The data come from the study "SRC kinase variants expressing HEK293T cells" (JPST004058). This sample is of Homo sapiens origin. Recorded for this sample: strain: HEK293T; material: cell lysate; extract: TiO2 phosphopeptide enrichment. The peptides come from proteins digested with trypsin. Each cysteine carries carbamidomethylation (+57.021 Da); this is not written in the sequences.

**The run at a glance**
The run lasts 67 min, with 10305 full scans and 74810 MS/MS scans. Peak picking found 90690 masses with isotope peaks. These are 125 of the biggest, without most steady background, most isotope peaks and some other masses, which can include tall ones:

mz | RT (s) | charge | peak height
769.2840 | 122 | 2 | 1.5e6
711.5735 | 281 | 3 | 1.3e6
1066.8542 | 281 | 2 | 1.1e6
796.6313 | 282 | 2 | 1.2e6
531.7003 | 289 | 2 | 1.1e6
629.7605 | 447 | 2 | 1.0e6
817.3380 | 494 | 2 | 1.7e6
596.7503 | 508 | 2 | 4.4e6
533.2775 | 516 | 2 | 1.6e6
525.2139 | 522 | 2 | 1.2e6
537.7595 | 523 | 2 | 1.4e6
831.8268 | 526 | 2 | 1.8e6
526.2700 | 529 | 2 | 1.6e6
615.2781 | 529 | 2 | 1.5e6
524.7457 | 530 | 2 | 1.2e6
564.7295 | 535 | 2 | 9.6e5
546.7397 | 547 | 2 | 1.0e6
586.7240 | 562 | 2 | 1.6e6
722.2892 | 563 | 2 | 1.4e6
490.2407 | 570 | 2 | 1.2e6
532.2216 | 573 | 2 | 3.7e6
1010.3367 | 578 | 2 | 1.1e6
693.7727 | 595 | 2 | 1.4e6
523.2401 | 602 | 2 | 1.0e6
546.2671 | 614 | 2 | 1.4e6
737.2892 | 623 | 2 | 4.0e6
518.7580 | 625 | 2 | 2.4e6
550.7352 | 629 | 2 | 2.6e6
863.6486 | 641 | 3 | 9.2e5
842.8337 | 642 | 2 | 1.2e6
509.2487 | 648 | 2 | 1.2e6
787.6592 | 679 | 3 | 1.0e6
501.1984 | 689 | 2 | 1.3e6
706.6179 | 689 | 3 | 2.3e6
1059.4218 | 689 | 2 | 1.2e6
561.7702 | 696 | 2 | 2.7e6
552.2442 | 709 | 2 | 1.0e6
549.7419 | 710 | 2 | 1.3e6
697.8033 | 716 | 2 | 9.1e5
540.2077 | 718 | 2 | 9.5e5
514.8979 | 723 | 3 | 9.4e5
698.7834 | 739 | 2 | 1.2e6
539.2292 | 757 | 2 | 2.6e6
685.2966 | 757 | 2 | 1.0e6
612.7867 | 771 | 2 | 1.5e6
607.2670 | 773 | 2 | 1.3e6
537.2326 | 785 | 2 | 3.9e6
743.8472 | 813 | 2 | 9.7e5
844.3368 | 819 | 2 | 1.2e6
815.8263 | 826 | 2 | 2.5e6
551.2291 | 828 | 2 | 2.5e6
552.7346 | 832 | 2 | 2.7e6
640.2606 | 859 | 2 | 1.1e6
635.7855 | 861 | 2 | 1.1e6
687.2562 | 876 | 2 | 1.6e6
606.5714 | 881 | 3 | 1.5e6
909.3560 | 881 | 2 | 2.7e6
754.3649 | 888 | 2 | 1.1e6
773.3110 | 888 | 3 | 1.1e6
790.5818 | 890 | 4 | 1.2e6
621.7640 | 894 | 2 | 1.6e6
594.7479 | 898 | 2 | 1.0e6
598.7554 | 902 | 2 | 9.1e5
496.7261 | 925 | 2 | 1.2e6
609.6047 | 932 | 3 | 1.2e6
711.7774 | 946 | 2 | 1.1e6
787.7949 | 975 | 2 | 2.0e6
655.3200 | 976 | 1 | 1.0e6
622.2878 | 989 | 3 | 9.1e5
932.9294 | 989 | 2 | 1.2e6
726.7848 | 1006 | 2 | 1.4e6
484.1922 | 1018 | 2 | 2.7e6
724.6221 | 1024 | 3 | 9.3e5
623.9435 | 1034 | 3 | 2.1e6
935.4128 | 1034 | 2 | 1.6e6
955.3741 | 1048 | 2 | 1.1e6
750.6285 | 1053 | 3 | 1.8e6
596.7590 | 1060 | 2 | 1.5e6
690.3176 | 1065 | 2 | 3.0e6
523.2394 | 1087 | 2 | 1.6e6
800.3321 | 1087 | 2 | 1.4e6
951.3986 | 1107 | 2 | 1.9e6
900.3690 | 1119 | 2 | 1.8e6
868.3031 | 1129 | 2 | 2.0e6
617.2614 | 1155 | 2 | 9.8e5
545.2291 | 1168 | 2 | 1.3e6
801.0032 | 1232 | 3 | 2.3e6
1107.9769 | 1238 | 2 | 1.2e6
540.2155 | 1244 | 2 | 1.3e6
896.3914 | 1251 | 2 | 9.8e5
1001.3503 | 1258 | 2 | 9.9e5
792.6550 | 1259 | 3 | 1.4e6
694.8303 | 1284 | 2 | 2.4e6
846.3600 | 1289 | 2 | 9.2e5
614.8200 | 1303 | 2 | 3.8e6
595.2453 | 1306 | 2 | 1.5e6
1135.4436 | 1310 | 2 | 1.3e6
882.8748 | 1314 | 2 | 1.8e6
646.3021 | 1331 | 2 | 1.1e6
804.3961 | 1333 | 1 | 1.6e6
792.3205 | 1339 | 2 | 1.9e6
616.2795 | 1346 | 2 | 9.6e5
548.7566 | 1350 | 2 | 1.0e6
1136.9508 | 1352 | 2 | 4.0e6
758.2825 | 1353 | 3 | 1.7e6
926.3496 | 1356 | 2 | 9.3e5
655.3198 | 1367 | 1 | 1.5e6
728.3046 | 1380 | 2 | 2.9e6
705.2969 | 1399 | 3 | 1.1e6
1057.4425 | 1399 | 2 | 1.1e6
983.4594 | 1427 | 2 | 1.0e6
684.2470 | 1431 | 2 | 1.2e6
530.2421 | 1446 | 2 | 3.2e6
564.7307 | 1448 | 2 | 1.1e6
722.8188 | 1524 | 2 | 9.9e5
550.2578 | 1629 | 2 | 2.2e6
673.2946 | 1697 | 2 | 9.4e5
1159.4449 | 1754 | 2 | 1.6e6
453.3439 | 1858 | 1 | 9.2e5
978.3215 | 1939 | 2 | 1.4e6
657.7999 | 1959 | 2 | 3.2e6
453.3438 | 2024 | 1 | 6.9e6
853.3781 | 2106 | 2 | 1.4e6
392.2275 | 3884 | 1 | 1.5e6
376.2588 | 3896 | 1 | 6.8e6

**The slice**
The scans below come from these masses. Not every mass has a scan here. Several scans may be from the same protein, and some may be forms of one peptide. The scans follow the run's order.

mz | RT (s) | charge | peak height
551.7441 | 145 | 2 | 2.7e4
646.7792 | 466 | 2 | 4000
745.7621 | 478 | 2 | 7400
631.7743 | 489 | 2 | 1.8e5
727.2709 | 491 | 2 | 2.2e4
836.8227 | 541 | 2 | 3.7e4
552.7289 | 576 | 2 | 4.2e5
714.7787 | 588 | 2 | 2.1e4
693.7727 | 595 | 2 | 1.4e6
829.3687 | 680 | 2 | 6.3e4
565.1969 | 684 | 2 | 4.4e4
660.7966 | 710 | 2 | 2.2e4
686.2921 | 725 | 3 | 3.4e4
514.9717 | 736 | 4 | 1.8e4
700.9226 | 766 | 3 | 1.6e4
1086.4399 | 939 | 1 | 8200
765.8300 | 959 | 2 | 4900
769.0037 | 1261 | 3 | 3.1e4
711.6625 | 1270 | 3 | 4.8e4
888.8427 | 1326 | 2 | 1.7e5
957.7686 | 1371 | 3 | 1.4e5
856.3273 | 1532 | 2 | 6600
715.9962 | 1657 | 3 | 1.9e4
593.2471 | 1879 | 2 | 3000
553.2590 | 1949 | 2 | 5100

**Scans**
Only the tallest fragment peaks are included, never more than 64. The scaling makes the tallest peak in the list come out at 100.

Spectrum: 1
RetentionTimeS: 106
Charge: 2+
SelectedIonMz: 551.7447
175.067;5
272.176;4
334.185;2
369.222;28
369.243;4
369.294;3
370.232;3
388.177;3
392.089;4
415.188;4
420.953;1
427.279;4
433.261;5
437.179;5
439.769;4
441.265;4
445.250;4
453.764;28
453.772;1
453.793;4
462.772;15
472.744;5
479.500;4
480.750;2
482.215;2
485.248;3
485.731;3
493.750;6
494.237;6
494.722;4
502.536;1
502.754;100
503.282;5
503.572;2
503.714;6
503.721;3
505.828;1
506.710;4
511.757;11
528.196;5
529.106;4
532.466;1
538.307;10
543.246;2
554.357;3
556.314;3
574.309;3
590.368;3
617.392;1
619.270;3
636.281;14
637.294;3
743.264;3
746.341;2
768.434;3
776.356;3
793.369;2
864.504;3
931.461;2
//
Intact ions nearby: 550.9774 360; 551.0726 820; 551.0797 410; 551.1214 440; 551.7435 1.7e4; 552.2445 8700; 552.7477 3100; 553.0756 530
Assignments:
502.754,precursor-H3PO4++
369.222,y(3)
636.281,b(5)-H3PO4
272.176,y(2)
388.177,y(6)-H2O++
776.356,y(6)-NH3
793.369,y(6)
Proposed sequence: T(ph)KSRT(ph)PPR (prob. 50%); or TKS(ph)RT(ph)PPR (prob. 30%); or T(ph)KS(ph)RTPPR (prob. 10%)
The site of the modification is ambiguous.
Source protein: Serine/arginine repetitive matrix protein 2 (SRRM2, Q9UQ35)

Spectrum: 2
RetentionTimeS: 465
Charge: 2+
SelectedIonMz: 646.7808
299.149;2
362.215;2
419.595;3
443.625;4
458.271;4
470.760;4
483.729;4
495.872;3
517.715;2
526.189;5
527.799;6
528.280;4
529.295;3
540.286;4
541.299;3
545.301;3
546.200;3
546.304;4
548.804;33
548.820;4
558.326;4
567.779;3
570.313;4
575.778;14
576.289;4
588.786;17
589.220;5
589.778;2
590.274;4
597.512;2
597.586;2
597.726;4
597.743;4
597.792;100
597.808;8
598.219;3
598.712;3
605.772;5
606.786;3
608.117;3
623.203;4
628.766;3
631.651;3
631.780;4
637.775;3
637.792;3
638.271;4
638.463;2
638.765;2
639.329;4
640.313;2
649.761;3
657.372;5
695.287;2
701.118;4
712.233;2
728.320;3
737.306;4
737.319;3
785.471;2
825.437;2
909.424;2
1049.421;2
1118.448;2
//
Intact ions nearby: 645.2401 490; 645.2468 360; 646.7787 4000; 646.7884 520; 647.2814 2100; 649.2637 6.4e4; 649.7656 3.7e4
Assignments:
597.792,precursor-H3PO4++
458.271,y(4)
638.271,precursor-NH3++
570.313,b(5)-H3PO4
737.306,b(6)-H3PO4
637.775,precursor-H2O++
1049.421,y(8)
1118.448,b(9)
Proposed sequence: SRS(ph)RTS(ph)PVSR (prob. 35%); or SRSRT(ph)S(ph)PVSR (prob. 20%); or S(ph)RSRTS(ph)PVSR (prob. 10%); or S(ph)RS(ph)RTSPVSR (prob. 10%); or another sequence or form (prob. 25%)
The site of the modification is ambiguous.
Source protein: Serine/arginine repetitive matrix protein 2 (SRRM2, Q9UQ35), if the peptide is right

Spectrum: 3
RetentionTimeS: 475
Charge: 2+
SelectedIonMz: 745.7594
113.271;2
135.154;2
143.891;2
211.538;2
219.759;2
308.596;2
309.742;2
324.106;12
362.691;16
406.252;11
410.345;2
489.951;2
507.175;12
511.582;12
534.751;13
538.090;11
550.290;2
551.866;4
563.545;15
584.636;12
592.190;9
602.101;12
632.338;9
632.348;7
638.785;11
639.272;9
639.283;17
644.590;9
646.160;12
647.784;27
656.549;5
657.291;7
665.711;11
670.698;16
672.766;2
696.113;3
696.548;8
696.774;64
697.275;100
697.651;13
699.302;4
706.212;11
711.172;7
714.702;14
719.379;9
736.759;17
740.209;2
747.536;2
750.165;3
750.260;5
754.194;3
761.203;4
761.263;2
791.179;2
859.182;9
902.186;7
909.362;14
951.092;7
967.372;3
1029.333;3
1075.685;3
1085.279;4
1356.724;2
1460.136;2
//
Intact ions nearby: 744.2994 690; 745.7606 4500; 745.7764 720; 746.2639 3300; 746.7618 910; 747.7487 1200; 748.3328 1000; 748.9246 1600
Assignments:
697.275,precursor-H3PO4++ M+1
696.774,precursor-H3PO4++
736.759,precursor-H2O++
507.175,b(4)-H3PO4
324.106,b(2)
406.252,y(3)
719.379,y(6)
859.182,b(6)
632.348,y(5)
1085.279,b(8)
761.203,b(6)-H3PO4
Proposed sequence: S(ph)RS(ph)NS(ph)SPEMKK (prob. 50%); or S(ph)RS(ph)NSS(ph)PEMKK (prob. 5%); or another sequence or form (prob. 45%)
The site of the modification is ambiguous.
Source protein: Serine/arginine repetitive matrix protein 2 (SRRM2, Q9UQ35), if the peptide is right

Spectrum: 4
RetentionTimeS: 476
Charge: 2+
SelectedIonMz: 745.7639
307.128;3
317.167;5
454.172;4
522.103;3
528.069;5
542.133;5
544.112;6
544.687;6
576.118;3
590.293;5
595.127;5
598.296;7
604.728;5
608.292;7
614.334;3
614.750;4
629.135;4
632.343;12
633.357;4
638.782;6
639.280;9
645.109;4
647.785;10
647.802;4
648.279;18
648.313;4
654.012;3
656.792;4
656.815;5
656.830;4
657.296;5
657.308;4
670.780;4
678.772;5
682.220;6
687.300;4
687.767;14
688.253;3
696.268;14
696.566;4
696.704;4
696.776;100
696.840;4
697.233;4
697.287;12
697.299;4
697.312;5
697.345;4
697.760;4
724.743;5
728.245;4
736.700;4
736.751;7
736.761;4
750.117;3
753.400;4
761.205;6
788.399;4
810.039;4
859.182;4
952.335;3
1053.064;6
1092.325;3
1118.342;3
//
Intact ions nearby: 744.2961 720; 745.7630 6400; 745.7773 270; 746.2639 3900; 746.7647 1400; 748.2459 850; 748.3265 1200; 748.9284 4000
Assignments:
696.776,precursor-H3PO4++
632.343,y(5)
736.751,precursor-H2O++
761.205,b(6)-H3PO4
859.182,b(6)
788.399,y(7)-H3PO4
614.334,y(5)-H2O
1118.342,b(9)-H3PO4
Proposed sequence: S(ph)RS(ph)NSS(ph)PEMKK (prob. 65%); or S(ph)RS(ph)NS(ph)SPEMKK (prob. 10%); or another sequence or form (prob. 25%)
The site of the modification is ambiguous.
Source protein: Serine/arginine repetitive matrix protein 2 (SRRM2, Q9UQ35), if the peptide is right

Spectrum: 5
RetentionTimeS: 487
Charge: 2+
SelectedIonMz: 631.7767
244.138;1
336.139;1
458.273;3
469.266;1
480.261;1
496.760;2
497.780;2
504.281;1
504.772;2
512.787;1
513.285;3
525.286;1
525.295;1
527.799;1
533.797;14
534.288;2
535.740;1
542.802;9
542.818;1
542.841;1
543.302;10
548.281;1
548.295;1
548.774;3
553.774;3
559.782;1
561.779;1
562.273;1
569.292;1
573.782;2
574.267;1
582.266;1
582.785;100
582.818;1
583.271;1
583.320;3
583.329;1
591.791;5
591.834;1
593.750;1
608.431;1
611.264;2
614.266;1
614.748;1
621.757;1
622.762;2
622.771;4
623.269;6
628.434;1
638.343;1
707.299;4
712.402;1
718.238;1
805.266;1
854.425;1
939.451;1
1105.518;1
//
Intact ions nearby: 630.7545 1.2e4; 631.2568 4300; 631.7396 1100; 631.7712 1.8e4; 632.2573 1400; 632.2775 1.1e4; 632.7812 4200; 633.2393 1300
Assignments:
582.785,precursor-H3PO4++
623.269,precursor-NH3++
622.771,precursor-H2O++
707.299,b(6)-H3PO4
458.273,y(4)
548.281,y(9)++
805.266,b(6)
469.266,b(4)-H3PO4
939.451,y(8)
244.138,y(2)-H2O
Proposed sequence: S(ph)RSRAS(ph)PVSR (prob. 55%); or SRS(ph)RAS(ph)PVSR (prob. 25%); or S(ph)RS(ph)RASPVSR (prob. 5%)
The site of the modification is ambiguous.
Source protein: Serine/arginine repetitive matrix protein 2 (SRRM2, Q9UQ35)

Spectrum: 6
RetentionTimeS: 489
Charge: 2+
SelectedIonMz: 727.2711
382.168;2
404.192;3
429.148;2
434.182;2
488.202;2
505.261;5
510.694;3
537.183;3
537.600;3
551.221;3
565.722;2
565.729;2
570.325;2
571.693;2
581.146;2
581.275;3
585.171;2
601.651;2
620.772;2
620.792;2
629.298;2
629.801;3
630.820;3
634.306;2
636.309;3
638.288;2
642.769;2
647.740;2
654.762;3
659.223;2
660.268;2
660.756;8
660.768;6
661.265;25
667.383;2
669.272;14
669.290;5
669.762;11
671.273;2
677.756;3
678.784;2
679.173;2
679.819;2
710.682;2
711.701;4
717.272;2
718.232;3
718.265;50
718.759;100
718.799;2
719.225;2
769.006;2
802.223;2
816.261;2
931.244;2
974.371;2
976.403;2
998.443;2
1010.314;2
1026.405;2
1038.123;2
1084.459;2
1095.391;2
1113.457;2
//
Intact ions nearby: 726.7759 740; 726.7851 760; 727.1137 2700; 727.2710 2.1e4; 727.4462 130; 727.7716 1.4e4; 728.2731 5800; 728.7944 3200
Assignments:
718.759,precursor-NH3++
718.265,precursor-H2O++
505.261,y(4)
565.722,y(9)-H3PO4++
634.306,y(5)
974.371,y(7)
382.168,b(4)-H3PO4
802.223,b(6)-H2O
488.202,internal-EDKD
Proposed sequence: QPS(ph)SPY(ph)EDKDK (prob. 45%); or QPSS(ph)PY(ph)EDKDK (prob. 35%); or QPS(ph)S(ph)PYEDKDK (prob. 10%)
The site of the modification is ambiguous.
Source protein: Serine/arginine repetitive matrix protein 2 (SRRM2, Q9UQ35)

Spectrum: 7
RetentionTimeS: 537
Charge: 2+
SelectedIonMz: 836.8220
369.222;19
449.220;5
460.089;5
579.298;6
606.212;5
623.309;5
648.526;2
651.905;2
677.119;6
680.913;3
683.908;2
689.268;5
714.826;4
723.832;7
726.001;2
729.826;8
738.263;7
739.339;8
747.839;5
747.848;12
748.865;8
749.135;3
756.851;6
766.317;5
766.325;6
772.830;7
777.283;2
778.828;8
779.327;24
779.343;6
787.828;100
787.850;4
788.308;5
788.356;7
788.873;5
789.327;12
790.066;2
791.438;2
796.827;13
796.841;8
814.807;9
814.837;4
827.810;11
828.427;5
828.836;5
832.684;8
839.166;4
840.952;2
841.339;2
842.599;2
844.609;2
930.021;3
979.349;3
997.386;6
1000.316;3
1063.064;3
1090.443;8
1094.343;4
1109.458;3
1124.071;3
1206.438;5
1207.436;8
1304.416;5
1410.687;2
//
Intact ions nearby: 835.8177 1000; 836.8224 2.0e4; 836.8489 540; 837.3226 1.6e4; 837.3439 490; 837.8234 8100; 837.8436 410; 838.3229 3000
Assignments:
787.828,precursor-H3PO4++
369.222,y(3)
827.810,precursor-H2O++
579.298,b(5)
1206.438,b(11)-H3PO4
1304.416,b(11)
1094.343,y(9)
777.283,y(13)-H2O++
Proposed sequence: TPSRHSCS(ph)GSS(ph)PPR (prob. 20%); or TPSRHS(ph)CSGSS(ph)PPR (prob. 20%); or TPSRHSCSGS(ph)S(ph)PPR (prob. 10%); or another sequence or form (prob. 50%)
The site of the modification is ambiguous.
Source protein: Serine/arginine repetitive matrix protein 2 (SRRM2, Q9UQ35), if the peptide is right

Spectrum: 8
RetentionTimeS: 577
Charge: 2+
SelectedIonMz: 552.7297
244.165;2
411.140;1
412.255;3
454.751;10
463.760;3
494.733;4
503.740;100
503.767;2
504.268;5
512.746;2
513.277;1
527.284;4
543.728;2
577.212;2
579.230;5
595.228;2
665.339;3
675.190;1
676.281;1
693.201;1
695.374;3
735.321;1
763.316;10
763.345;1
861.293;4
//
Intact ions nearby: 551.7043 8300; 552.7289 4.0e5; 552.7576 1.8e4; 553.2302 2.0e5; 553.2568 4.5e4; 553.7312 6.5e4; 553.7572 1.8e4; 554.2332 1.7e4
Assignments:
503.740,precursor-H3PO4++
763.316,b(7)-H3PO4
861.293,b(7)
412.255,y(4)
595.228,b(5)-H3PO4
543.728,precursor-H2O++
244.165,y(2)
763.345,y(7)-H3PO4
693.201,b(5)
411.140,b(3)
675.190,b(5)-H2O
Proposed sequence: SRS(ph)TT(ph)PAPK (prob. 45%); or S(ph)RSTT(ph)PAPK (prob. 25%); or SRS(ph)T(ph)TPAPK (prob. 15%); or S(ph)RST(ph)TPAPK (prob. 5%)
The site of the modification is ambiguous.
Source protein: Serine/arginine repetitive matrix protein 2 (SRRM2, Q9UQ35)

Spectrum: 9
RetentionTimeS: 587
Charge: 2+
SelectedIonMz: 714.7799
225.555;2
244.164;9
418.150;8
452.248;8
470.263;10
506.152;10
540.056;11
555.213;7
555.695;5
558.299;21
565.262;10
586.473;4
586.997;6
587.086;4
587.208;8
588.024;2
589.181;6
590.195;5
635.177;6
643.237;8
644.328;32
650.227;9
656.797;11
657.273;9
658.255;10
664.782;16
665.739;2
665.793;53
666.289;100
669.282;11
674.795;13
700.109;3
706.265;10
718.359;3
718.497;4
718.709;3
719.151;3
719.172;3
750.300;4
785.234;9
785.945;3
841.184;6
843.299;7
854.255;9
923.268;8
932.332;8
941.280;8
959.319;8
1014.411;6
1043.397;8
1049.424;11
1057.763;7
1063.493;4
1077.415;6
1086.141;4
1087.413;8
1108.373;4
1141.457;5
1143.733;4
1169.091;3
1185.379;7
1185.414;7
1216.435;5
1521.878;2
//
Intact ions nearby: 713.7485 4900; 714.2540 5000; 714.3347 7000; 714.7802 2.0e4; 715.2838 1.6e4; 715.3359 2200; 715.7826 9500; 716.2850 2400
Assignments:
665.793,precursor-H3PO4++
644.328,y(6)
470.263,y(4)
706.265,precursor-NH3++
244.164,y(2)
785.234,b(6)
854.255,b(7)-H2O
1087.413,b(10)-H3PO4
452.248,y(4)-H2O
941.280,b(8)-H2O
Proposed sequence: GRS(ph)ECDSSPEPK (prob. 90%)
Source protein: Serine/arginine repetitive matrix protein 2 (SRRM2, Q9UQ35)

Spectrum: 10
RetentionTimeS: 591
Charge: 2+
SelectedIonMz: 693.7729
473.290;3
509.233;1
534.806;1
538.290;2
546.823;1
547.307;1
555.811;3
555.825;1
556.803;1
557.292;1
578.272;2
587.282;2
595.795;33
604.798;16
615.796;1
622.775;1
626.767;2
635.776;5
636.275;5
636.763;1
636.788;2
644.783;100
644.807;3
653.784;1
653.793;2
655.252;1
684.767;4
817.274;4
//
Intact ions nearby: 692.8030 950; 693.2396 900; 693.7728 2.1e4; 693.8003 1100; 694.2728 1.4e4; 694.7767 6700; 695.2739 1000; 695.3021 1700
Assignments:
644.783,precursor-H3PO4++
817.274,b(6)-H3PO4
684.767,precursor-H2O++
Proposed sequence: S(ph)RS(ph)RTS(ph)PVTR (prob. 30%); or S(ph)RSRT(ph)S(ph)PVTR (prob. 10%); or SRS(ph)RT(ph)S(ph)PVTR (prob. 5%); or another sequence or form (prob. 55%)
The site of the modification is ambiguous.
Source protein: Serine/arginine repetitive matrix protein 2 (SRRM2, Q9UQ35), if the peptide is right

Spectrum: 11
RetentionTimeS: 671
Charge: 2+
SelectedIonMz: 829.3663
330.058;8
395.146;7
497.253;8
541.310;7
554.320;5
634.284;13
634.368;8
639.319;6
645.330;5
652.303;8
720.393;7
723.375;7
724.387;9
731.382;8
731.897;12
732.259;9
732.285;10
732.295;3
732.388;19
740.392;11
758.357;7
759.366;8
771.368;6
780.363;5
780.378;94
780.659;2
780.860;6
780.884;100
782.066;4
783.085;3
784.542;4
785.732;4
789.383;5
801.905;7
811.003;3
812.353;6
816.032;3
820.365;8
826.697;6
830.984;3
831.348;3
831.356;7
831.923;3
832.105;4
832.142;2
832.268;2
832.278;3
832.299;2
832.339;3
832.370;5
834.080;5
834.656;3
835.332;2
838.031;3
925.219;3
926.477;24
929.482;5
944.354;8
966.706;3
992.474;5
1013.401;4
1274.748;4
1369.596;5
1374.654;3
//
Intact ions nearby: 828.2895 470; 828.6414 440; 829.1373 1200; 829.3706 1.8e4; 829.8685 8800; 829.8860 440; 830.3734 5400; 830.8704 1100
Assignments:
780.884,precursor-H3PO4++ M+1
780.378,precursor-H3PO4++
926.477,y(9)
634.284,b(5)-H3PO4
732.259,b(5)
820.365,precursor-H2O++
395.146,b(3)
645.330,y(6)
1013.401,b(8)
Proposed sequence: ARS(ph)RT(ph)PPSAPSQSR (prob. 60%); or another sequence or form (prob. 40%)
Source protein: Serine/arginine repetitive matrix protein 2 (SRRM2, Q9UQ35), if the peptide is right

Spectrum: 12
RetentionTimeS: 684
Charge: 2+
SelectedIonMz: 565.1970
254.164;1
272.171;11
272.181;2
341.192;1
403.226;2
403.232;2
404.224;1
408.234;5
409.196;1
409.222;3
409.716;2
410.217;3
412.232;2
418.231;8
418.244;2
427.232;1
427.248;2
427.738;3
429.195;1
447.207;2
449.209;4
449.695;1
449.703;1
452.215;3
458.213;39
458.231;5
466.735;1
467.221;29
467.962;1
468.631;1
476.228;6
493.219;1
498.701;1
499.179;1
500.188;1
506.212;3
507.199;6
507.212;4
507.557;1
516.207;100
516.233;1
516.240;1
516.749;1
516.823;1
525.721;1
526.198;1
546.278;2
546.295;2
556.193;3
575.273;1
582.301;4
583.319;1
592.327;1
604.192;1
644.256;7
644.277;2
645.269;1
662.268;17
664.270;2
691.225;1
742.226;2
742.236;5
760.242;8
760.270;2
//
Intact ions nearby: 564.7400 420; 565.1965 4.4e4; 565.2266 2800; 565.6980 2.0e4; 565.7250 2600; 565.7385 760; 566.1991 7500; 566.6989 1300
Assignments:
516.207,precursor-H3PO4++
272.171,y(2)
760.242,b(6)-H3PO4
556.193,precursor-H2O++
506.212,b(4)-H3PO4
341.192,y(3)-H3PO4
604.192,b(4)
691.225,b(5)
526.198,y(4)
Proposed sequence: S(ph)RS(ph)LSS(ph)PR (prob. 25%); or another sequence or form (prob. 75%)
Source protein: Serine/arginine repetitive matrix protein 2 (SRRM2, Q9UQ35), if the peptide is right

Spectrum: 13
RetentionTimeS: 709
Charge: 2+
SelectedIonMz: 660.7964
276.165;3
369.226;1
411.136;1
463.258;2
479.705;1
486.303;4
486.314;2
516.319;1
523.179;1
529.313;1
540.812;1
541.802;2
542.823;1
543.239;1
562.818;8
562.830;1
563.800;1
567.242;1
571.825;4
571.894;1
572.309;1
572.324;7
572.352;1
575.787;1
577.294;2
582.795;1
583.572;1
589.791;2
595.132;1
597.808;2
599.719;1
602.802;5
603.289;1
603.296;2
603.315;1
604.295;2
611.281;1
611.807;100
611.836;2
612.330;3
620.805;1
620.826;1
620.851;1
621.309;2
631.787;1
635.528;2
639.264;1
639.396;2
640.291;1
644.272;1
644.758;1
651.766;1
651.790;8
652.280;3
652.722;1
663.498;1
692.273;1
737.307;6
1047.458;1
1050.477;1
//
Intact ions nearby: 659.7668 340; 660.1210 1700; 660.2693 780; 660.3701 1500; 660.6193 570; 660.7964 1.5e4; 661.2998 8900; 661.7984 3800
Assignments:
611.807,precursor-H3PO4++
651.790,precursor-H2O++
737.307,b(6)-H3PO4
486.303,y(4)
652.280,precursor-NH3++
276.165,y(2)
577.294,y(9)++
567.242,b(4)
411.136,b(3)
Proposed sequence: S(ph)RSRTS(ph)PITR (prob. 80%); or SRS(ph)RTS(ph)PITR (prob. 10%); or S(ph)RSRT(ph)SPITR (prob. 5%)
The site of the modification is ambiguous.
Source protein: Serine/arginine repetitive matrix protein 2 (SRRM2, Q9UQ35)

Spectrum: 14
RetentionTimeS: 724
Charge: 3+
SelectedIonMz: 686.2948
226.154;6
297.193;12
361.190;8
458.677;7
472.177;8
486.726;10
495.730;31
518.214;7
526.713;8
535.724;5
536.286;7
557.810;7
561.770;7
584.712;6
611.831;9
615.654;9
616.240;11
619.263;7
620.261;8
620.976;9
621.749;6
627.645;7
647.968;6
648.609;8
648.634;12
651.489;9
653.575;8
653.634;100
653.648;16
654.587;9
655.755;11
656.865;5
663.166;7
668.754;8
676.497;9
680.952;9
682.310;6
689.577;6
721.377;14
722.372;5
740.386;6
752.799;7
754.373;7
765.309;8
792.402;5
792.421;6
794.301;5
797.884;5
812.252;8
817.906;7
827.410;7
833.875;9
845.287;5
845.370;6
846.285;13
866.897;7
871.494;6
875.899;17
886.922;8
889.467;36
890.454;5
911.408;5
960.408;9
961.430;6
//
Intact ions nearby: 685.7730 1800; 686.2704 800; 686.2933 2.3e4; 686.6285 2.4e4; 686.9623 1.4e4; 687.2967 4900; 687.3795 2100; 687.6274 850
Assignments:
653.634,precursor-H3PO4+++
889.467,y(9)
875.899,y(17)-H3PO4++
721.377,y(7)
297.193,internal-KPA
960.408,y(18)++
361.190,y(7)++
668.754,b(12)++
752.799,b(14)++
557.810,y(11)++
584.712,b(10)++
797.884,y(15)++
535.724,b(10)-H3PO4++
845.287,b(8)-H3PO4
911.408,y(18)-H3PO4++
Proposed sequence: HAS(ph)SSPES(ph)PKPAPAPGSHR (prob. 35%); or HAS(ph)SS(ph)PESPKPAPAPGSHR (prob. 20%); or HASSS(ph)PES(ph)PKPAPAPGSHR (prob. 15%); or HASS(ph)SPES(ph)PKPAPAPGSHR (prob. 10%); or another sequence or form (prob. 20%)
The site of the modification is ambiguous.
Source protein: Serine/arginine repetitive matrix protein 2 (SRRM2, Q9UQ35), if the peptide is right

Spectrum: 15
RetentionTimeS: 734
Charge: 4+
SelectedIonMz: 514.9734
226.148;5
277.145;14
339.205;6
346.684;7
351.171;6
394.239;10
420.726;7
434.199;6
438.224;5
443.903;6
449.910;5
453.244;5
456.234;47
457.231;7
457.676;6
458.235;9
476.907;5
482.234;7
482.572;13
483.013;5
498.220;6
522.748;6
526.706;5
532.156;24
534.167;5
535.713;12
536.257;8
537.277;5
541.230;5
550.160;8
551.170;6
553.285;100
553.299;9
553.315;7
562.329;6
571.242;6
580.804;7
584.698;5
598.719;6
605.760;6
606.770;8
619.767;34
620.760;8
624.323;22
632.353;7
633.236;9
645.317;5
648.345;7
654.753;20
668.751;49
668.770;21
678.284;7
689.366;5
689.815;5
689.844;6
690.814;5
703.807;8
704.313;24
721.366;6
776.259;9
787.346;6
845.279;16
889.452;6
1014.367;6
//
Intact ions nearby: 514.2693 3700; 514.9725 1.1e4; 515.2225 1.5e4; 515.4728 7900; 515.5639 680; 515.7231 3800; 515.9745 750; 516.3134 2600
Assignments:
553.285,y(5)
668.751,b(12)++
456.234,y(4)
619.767,b(12)-H3PO4++
532.156,b(5)-H2O
624.323,y(6)
845.279,b(8)-H3PO4
277.145,y(5)++
535.713,b(10)-H3PO4++
776.259,b(7)
633.236,b(11)++
536.257,y(5)-NH3
703.807,b(14)-H3PO4++
550.160,b(5)
678.284,b(7)-H3PO4
889.452,y(9)
721.366,y(7)
562.329,internal-PKPAPA
584.698,b(10)++
438.224,y(4)-H2O
Proposed sequence: HASSS(ph)PES(ph)PKPAPAPGSHR (prob. 40%); or HAS(ph)SSPES(ph)PKPAPAPGSHR (prob. 40%); or HASS(ph)SPES(ph)PKPAPAPGSHR (prob. 10%)
The site of the modification is ambiguous.
Source protein: Serine/arginine repetitive matrix protein 2 (SRRM2, Q9UQ35)

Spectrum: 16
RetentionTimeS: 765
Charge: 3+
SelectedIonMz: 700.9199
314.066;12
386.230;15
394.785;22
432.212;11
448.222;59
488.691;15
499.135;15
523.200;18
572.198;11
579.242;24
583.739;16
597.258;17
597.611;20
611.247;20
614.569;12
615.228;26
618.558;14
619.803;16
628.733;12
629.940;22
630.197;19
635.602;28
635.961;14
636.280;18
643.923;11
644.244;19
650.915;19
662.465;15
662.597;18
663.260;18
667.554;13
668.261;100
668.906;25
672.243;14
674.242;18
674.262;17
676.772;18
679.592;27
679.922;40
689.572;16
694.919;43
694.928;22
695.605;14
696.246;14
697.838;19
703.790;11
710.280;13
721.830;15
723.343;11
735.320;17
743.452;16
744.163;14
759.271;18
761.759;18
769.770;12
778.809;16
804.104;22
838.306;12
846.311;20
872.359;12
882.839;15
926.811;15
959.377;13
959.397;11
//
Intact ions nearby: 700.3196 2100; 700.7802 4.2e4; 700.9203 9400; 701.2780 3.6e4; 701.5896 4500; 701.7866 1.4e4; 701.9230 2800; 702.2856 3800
Assignments:
668.261,precursor-H3PO4+++
448.222,y(4)
694.919,precursor-H2O+++
679.922,precursor-CH4SO+++ M+1
679.592,precursor-CH4SO+++
615.228,y(5)
579.242,b(11)-H3PO4++
846.311,y(8)
759.271,y(7)
710.280,y(12)++
838.306,b(8)
872.359,y(16)-H3PO4++
959.397,y(9)
Proposed sequence: DGSGT(ph)PSRHS(ph)LSGSS(ph)PGM(ox)K (prob. 15%); or DGSGTPS(ph)RHS(ph)LSGSS(ph)PGM(ox)K (prob. 15%); or DGSGT(ph)PS(ph)RHSLSGSS(ph)PGM(ox)K (prob. 10%); or another sequence or form (prob. 60%)
The site of the modification is ambiguous.
Source protein: Serine/arginine repetitive matrix protein 2 (SRRM2, Q9UQ35), if the peptide is right

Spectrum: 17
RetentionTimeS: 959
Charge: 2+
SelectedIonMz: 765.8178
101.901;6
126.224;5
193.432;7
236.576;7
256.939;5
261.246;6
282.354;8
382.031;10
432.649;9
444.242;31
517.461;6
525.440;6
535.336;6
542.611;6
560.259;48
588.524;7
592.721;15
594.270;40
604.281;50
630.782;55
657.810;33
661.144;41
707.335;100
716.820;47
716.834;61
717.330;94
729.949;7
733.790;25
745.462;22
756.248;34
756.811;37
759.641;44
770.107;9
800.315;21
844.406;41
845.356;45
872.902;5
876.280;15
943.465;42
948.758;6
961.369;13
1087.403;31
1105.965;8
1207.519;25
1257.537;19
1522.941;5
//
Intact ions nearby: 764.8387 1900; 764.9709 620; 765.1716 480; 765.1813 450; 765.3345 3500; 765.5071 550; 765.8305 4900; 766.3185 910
Assignments:
717.330,precursor-H3PO4++ M+1
716.834,precursor-H3PO4++
943.465,y(9)
844.406,y(8)
756.811,precursor-H2O++
756.248,b(6)-H2O
1087.403,b(9)
444.242,y(4)
1207.519,y(11)
592.721,b(10)++
Proposed sequence: RS(ph)PS(ph)VSSPEPAEK (prob. 85%); or another sequence or form (prob. 15%)
Source protein: Serine/arginine repetitive matrix protein 2 (SRRM2, Q9UQ35)

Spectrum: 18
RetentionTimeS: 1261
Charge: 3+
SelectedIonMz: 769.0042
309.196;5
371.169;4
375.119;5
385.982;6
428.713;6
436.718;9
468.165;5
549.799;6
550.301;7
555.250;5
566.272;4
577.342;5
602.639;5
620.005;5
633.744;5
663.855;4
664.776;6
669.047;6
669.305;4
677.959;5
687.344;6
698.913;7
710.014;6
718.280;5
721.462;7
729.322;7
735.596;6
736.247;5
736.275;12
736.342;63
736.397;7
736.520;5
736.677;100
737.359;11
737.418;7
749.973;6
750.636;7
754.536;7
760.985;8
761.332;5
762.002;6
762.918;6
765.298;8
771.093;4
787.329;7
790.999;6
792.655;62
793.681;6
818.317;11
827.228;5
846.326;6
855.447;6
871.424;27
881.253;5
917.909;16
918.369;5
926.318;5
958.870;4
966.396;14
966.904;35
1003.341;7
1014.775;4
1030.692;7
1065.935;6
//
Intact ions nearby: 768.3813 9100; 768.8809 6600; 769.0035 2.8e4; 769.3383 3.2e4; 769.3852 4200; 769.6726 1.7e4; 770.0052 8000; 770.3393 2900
Assignments:
736.677,precursor-H3PO4+++ M+1
736.342,precursor-H3PO4+++
871.424,y(8)
550.301,y(10)++ M+1
549.799,y(10)++
1065.935,b(19)++
687.344,y(6)
468.165,b(4)
663.855,y(12)++
Proposed sequence: S(ph)RSGS(ph)SQELDVKPSASPQER (prob. 20%); or S(ph)RSGSS(ph)QELDVKPSASPQER (prob. 15%); or SRS(ph)GS(ph)SQELDVKPSASPQER (prob. 15%); or S(ph)RS(ph)GSSQELDVKPSASPQER (prob. 15%); or another sequence or form (prob. 35%)
The site of the modification is ambiguous.
Source protein: Serine/arginine repetitive matrix protein 2 (SRRM2, Q9UQ35), if the peptide is right

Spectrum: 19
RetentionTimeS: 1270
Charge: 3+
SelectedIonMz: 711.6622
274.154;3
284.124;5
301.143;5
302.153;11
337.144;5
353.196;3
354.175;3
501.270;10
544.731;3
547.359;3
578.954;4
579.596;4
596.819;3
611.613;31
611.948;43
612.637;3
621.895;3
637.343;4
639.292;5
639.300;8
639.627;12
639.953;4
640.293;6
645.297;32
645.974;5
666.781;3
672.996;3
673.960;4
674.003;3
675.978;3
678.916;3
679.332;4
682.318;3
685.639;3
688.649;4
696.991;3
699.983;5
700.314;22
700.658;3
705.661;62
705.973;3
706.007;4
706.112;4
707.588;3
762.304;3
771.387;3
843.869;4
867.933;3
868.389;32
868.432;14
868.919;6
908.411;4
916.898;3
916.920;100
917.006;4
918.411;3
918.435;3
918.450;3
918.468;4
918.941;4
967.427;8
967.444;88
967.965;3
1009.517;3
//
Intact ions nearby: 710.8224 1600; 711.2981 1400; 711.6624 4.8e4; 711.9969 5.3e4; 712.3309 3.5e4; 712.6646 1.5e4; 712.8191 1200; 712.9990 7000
Assignments:
916.920,y(17)++
967.444,y(18)++
705.661,precursor-H2O+++
611.948,y(17)+++ M+1
645.297,y(18)+++
868.389,y(16)++
611.613,y(17)+++
501.270,y(4)
284.124,b(3)-NH3
908.411,y(17)-NH3++
918.468,b(10)-H2O
918.450,y(18)-H3PO4++
705.973,precursor-NH3+++
867.933,y(17)-H3PO4++
Proposed sequence: AQTPPGPSLSGSKS(ph)PCPQEK (prob. 50%); or another sequence or form (prob. 50%)
Source protein: Serine/arginine repetitive matrix protein 2 (SRRM2, Q9UQ35), if the peptide is right

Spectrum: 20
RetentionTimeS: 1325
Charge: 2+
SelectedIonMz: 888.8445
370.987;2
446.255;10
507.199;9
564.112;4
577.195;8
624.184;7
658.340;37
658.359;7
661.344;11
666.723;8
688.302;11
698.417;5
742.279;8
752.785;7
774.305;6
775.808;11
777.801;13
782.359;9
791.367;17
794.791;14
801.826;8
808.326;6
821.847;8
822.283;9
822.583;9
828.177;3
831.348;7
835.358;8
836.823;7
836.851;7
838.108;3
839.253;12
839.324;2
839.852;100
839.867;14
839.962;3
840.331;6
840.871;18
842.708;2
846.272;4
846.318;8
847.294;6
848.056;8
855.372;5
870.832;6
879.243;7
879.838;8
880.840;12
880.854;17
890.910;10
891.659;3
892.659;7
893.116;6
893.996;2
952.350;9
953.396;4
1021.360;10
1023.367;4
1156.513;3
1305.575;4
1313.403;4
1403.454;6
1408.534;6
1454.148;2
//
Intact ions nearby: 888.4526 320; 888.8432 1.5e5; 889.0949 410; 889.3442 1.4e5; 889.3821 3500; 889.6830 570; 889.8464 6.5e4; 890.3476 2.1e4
Assignments:
839.852,precursor-H3PO4++
658.340,y(6)
839.253,b(8)
1021.360,b(10)-H3PO4
446.255,y(4)
952.350,b(9)
879.838,precursor-H2O++
836.823,y(15)-NH3++
808.326,y(7)-NH3
1408.534,y(12)
1313.403,b(12)-H2O
Proposed sequence: SSGHS(ph)SSELS(ph)PDAVEK (prob. 45%); or S(ph)SGHSSSELS(ph)PDAVEK (prob. 15%); or SSGHSS(ph)SELS(ph)PDAVEK (prob. 15%); or SSGHSSS(ph)ELS(ph)PDAVEK (prob. 10%); or another sequence or form (prob. 15%)
The site of the modification is ambiguous.
Source protein: Serine/arginine repetitive matrix protein 2 (SRRM2, Q9UQ35)

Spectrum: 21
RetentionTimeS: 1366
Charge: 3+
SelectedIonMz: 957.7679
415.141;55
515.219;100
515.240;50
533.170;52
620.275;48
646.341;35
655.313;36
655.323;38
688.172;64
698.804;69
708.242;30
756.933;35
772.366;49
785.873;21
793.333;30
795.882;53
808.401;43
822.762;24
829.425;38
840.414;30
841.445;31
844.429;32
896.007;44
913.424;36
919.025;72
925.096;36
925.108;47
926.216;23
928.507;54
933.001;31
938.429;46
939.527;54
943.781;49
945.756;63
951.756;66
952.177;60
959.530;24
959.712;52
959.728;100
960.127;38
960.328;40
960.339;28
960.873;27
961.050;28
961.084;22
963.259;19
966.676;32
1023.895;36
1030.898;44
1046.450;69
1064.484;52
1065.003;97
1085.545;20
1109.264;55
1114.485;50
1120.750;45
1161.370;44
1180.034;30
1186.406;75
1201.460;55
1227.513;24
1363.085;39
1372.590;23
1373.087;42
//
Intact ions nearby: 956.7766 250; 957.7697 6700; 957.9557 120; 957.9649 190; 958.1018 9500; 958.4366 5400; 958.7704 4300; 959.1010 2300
Assignments:
515.219,b(5)
1046.450,b(10)
951.756,precursor-H2O+++
1064.484,b(21)-H3PO4++
925.108,precursor-H3PO4+++
1363.085,b(26)++
913.424,y(17)++
646.341,y(6)
Proposed sequence: RGEGDAPFSEPGTTSTQRPSS(ph)PETATK (prob. 35%); or RGEGDAPFSEPGTTSTQRPS(ph)SPETATK (prob. 10%); or RGEGDAPFSEPGTTS(ph)TQRPSSPETATK (prob. 5%); or another sequence or form (prob. 50%)
The site of the modification is ambiguous.
Source protein: Serine/arginine repetitive matrix protein 2 (SRRM2, Q9UQ35), if the peptide is right

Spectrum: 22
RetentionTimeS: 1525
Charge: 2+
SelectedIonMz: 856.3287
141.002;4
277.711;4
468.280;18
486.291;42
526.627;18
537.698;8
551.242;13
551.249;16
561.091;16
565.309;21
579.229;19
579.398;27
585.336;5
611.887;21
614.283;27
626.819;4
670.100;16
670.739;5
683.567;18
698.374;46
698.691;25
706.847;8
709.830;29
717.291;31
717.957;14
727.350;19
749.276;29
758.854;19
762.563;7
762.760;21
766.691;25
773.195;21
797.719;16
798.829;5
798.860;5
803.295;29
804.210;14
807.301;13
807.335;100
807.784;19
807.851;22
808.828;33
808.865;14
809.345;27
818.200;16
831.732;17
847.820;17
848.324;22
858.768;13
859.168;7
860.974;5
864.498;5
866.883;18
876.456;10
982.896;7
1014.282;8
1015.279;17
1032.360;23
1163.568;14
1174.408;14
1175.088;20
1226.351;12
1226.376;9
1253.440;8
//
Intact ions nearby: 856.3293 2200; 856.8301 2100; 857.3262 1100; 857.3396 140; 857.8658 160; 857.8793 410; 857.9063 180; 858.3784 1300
Assignments:
807.335,precursor-H3PO4++
698.374,y(6)
486.291,y(4)
1032.360,y(8)
848.324,precursor-NH3++ M+1
468.280,y(4)-H2O
847.820,precursor-NH3++
551.242,b(4)
1226.351,b(9)
1014.282,b(7)
Proposed sequence: RSCFES(ph)S(ph)PDPELK (prob. 75%); or RS(ph)CFESS(ph)PDPELK (prob. 10%); or another sequence or form (prob. 15%)
The site of the modification is ambiguous.
Source protein: Serine/arginine repetitive matrix protein 2 (SRRM2, Q9UQ35)

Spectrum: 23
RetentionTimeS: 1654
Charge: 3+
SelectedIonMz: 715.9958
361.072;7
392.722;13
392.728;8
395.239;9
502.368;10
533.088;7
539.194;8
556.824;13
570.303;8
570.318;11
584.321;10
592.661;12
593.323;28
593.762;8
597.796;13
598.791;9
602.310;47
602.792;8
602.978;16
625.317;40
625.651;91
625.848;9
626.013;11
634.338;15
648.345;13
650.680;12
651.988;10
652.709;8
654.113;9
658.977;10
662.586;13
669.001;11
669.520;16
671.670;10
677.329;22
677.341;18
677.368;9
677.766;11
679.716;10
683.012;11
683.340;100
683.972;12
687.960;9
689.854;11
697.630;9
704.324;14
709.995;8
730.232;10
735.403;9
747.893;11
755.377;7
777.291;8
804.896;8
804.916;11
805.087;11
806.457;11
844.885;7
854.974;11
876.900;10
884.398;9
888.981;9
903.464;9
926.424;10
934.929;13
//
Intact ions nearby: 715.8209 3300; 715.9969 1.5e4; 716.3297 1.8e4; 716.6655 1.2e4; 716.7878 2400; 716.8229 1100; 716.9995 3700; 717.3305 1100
Assignments:
683.340,precursor-H3PO4+++
602.310,y(15)+++
597.796,y(9)++
392.722,y(6)++
689.854,y(11)++
584.321,y(10)-H3PO4++
709.995,precursor-H2O+++
804.896,y(13)++
Proposed sequence: SSS(ph)PVTELASRS(ph)PIRQDR (prob. 45%); or S(ph)SSPVTELASRS(ph)PIRQDR (prob. 15%); or SS(ph)SPVTELASRS(ph)PIRQDR (prob. 15%); or SSS(ph)PVTELAS(ph)RSPIRQDR (prob. 5%); or another sequence or form (prob. 20%)
The site of the modification is ambiguous.
Source protein: Serine/arginine repetitive matrix protein 2 (SRRM2, Q9UQ35), if the peptide is right

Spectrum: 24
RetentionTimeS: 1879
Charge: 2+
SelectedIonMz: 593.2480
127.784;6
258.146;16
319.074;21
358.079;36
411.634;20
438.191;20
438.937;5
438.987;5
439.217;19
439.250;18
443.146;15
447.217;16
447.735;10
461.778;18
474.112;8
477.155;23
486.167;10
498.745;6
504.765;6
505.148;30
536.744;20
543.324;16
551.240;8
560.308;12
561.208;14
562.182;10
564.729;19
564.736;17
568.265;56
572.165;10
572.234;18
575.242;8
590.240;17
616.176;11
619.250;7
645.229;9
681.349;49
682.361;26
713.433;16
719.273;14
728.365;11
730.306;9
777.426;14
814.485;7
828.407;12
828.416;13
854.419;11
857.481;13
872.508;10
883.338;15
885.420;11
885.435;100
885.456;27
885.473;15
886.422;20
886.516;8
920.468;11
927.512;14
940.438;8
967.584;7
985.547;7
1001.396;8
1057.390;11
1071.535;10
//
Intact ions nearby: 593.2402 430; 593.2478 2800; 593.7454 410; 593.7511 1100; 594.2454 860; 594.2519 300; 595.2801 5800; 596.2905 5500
Assignments:
885.435,y(7)
568.265,y(4)
681.349,y(5)
358.079,b(3)
505.148,b(4)
477.155,a(4)
439.217,y(3)
564.736,y(8)++
258.146,y(2)-H2O
561.208,internal-Y(ph)GFI
828.416,y(6)
551.240,y(4)-NH3
Proposed sequence: GY(ph)GFIEYEK (prob. 99%)
Source protein: Poly(U)-binding-splicing factor PUF60 (PUF60, Q9UHX1)

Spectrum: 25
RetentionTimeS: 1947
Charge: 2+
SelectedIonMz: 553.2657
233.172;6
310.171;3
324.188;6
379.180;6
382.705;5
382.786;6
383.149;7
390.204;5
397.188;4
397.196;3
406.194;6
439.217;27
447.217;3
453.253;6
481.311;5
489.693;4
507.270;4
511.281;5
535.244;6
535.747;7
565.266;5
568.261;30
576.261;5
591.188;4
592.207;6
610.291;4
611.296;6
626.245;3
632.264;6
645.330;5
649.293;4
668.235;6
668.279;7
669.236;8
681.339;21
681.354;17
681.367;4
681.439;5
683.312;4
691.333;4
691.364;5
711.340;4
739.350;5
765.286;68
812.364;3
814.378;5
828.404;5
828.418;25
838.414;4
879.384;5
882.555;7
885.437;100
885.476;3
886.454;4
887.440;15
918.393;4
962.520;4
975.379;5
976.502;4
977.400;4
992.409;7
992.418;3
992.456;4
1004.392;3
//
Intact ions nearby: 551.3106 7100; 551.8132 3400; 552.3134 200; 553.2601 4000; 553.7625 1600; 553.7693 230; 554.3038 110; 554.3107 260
Against scan 24, this peptide measures about 79.96 Da lighter. The peaks in common include that scan's y(3), y(4), y(5), y(6) and y(7).
Assignments:
885.437,y(7)
568.261,y(4)
439.217,y(3)
828.418,y(6)
681.339,y(5)
406.194,y(6)-NH3++
390.204,internal-FIE
649.293,b(6)-H2O
812.364,b(7)-H2O
Proposed sequence: GYGFIEYEK (prob. 99%)
Source protein: Poly(U)-binding-splicing factor PUF60 (PUF60, Q9UHX1)

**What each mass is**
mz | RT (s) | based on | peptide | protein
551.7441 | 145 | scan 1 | T(ph)KSRT(ph)PPR (site uncertain) | SRRM2
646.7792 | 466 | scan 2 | SRS(ph)RTS(ph)PVSR (only a guess) | SRRM2, if the peptide is right
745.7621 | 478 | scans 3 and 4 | S(ph)RS(ph)NSS(ph)PEMKK (uncertain) | SRRM2, if the peptide is right
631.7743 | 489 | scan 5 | S(ph)RSRAS(ph)PVSR (site uncertain) | SRRM2
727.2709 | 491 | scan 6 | QPS(ph)SPY(ph)EDKDK (site uncertain) | SRRM2
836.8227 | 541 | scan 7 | TPSRHSCS(ph)GSS(ph)PPR (only a guess) | SRRM2, if the peptide is right
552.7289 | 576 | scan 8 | SRS(ph)TT(ph)PAPK (site uncertain) | SRRM2
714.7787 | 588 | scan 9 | GRS(ph)ECDSSPEPK | SRRM2
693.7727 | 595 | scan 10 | S(ph)RS(ph)RTS(ph)PVTR (only a guess) | SRRM2, if the peptide is right
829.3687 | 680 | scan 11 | ARS(ph)RT(ph)PPSAPSQSR (uncertain) | SRRM2, if the peptide is right
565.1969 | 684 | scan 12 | S(ph)RS(ph)LSS(ph)PR (only a guess) | SRRM2, if the peptide is right
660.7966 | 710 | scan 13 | S(ph)RSRTS(ph)PITR (site uncertain) | SRRM2
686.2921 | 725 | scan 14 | HAS(ph)SSPES(ph)PKPAPAPGSHR (only a guess) | SRRM2, if the peptide is right
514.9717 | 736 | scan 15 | HASSS(ph)PES(ph)PKPAPAPGSHR (site uncertain) | SRRM2
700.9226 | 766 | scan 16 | DGSGT(ph)PSRHS(ph)LSGSS(ph)PGM(ox)K (only a guess) | SRRM2, if the peptide is right
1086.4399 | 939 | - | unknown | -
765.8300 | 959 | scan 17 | RS(ph)PS(ph)VSSPEPAEK | SRRM2
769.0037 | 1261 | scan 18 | S(ph)RSGS(ph)SQELDVKPSASPQER (only a guess) | SRRM2, if the peptide is right
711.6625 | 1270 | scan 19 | AQTPPGPSLSGSKS(ph)PCPQEK (uncertain) | SRRM2, if the peptide is right
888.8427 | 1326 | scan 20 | SSGHS(ph)SSELS(ph)PDAVEK (site uncertain) | SRRM2
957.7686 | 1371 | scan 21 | RGEGDAPFSEPGTTSTQRPSS(ph)PETATK (only a guess) | SRRM2, if the peptide is right
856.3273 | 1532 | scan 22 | RSCFES(ph)S(ph)PDPELK (site uncertain) | SRRM2
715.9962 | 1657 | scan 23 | SSS(ph)PVTELASRS(ph)PIRQDR (only a guess) | SRRM2, if the peptide is right
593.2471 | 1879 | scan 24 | GY(ph)GFIEYEK | PUF60
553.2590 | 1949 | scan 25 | GYGFIEYEK | PUF60

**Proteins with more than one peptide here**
- Scans 1, 5, 6, 8, 9, 13, 15, 17, 20 and 22: 10 peptides of Serine/arginine repetitive matrix protein 2 (SRRM2, Q9UQ35). These scans cover residues 248-256, 330-340, 433-451, 870-882, 1378-1393, 1476-1487, 1680-1687, 1726-1738, 1911-1920 and 1970-1979 of its 2752 residues. Scans 2, 3, 4, 7, 10, 11, 12, 14, 16, 18, 19, 21 and 23 may belong here too.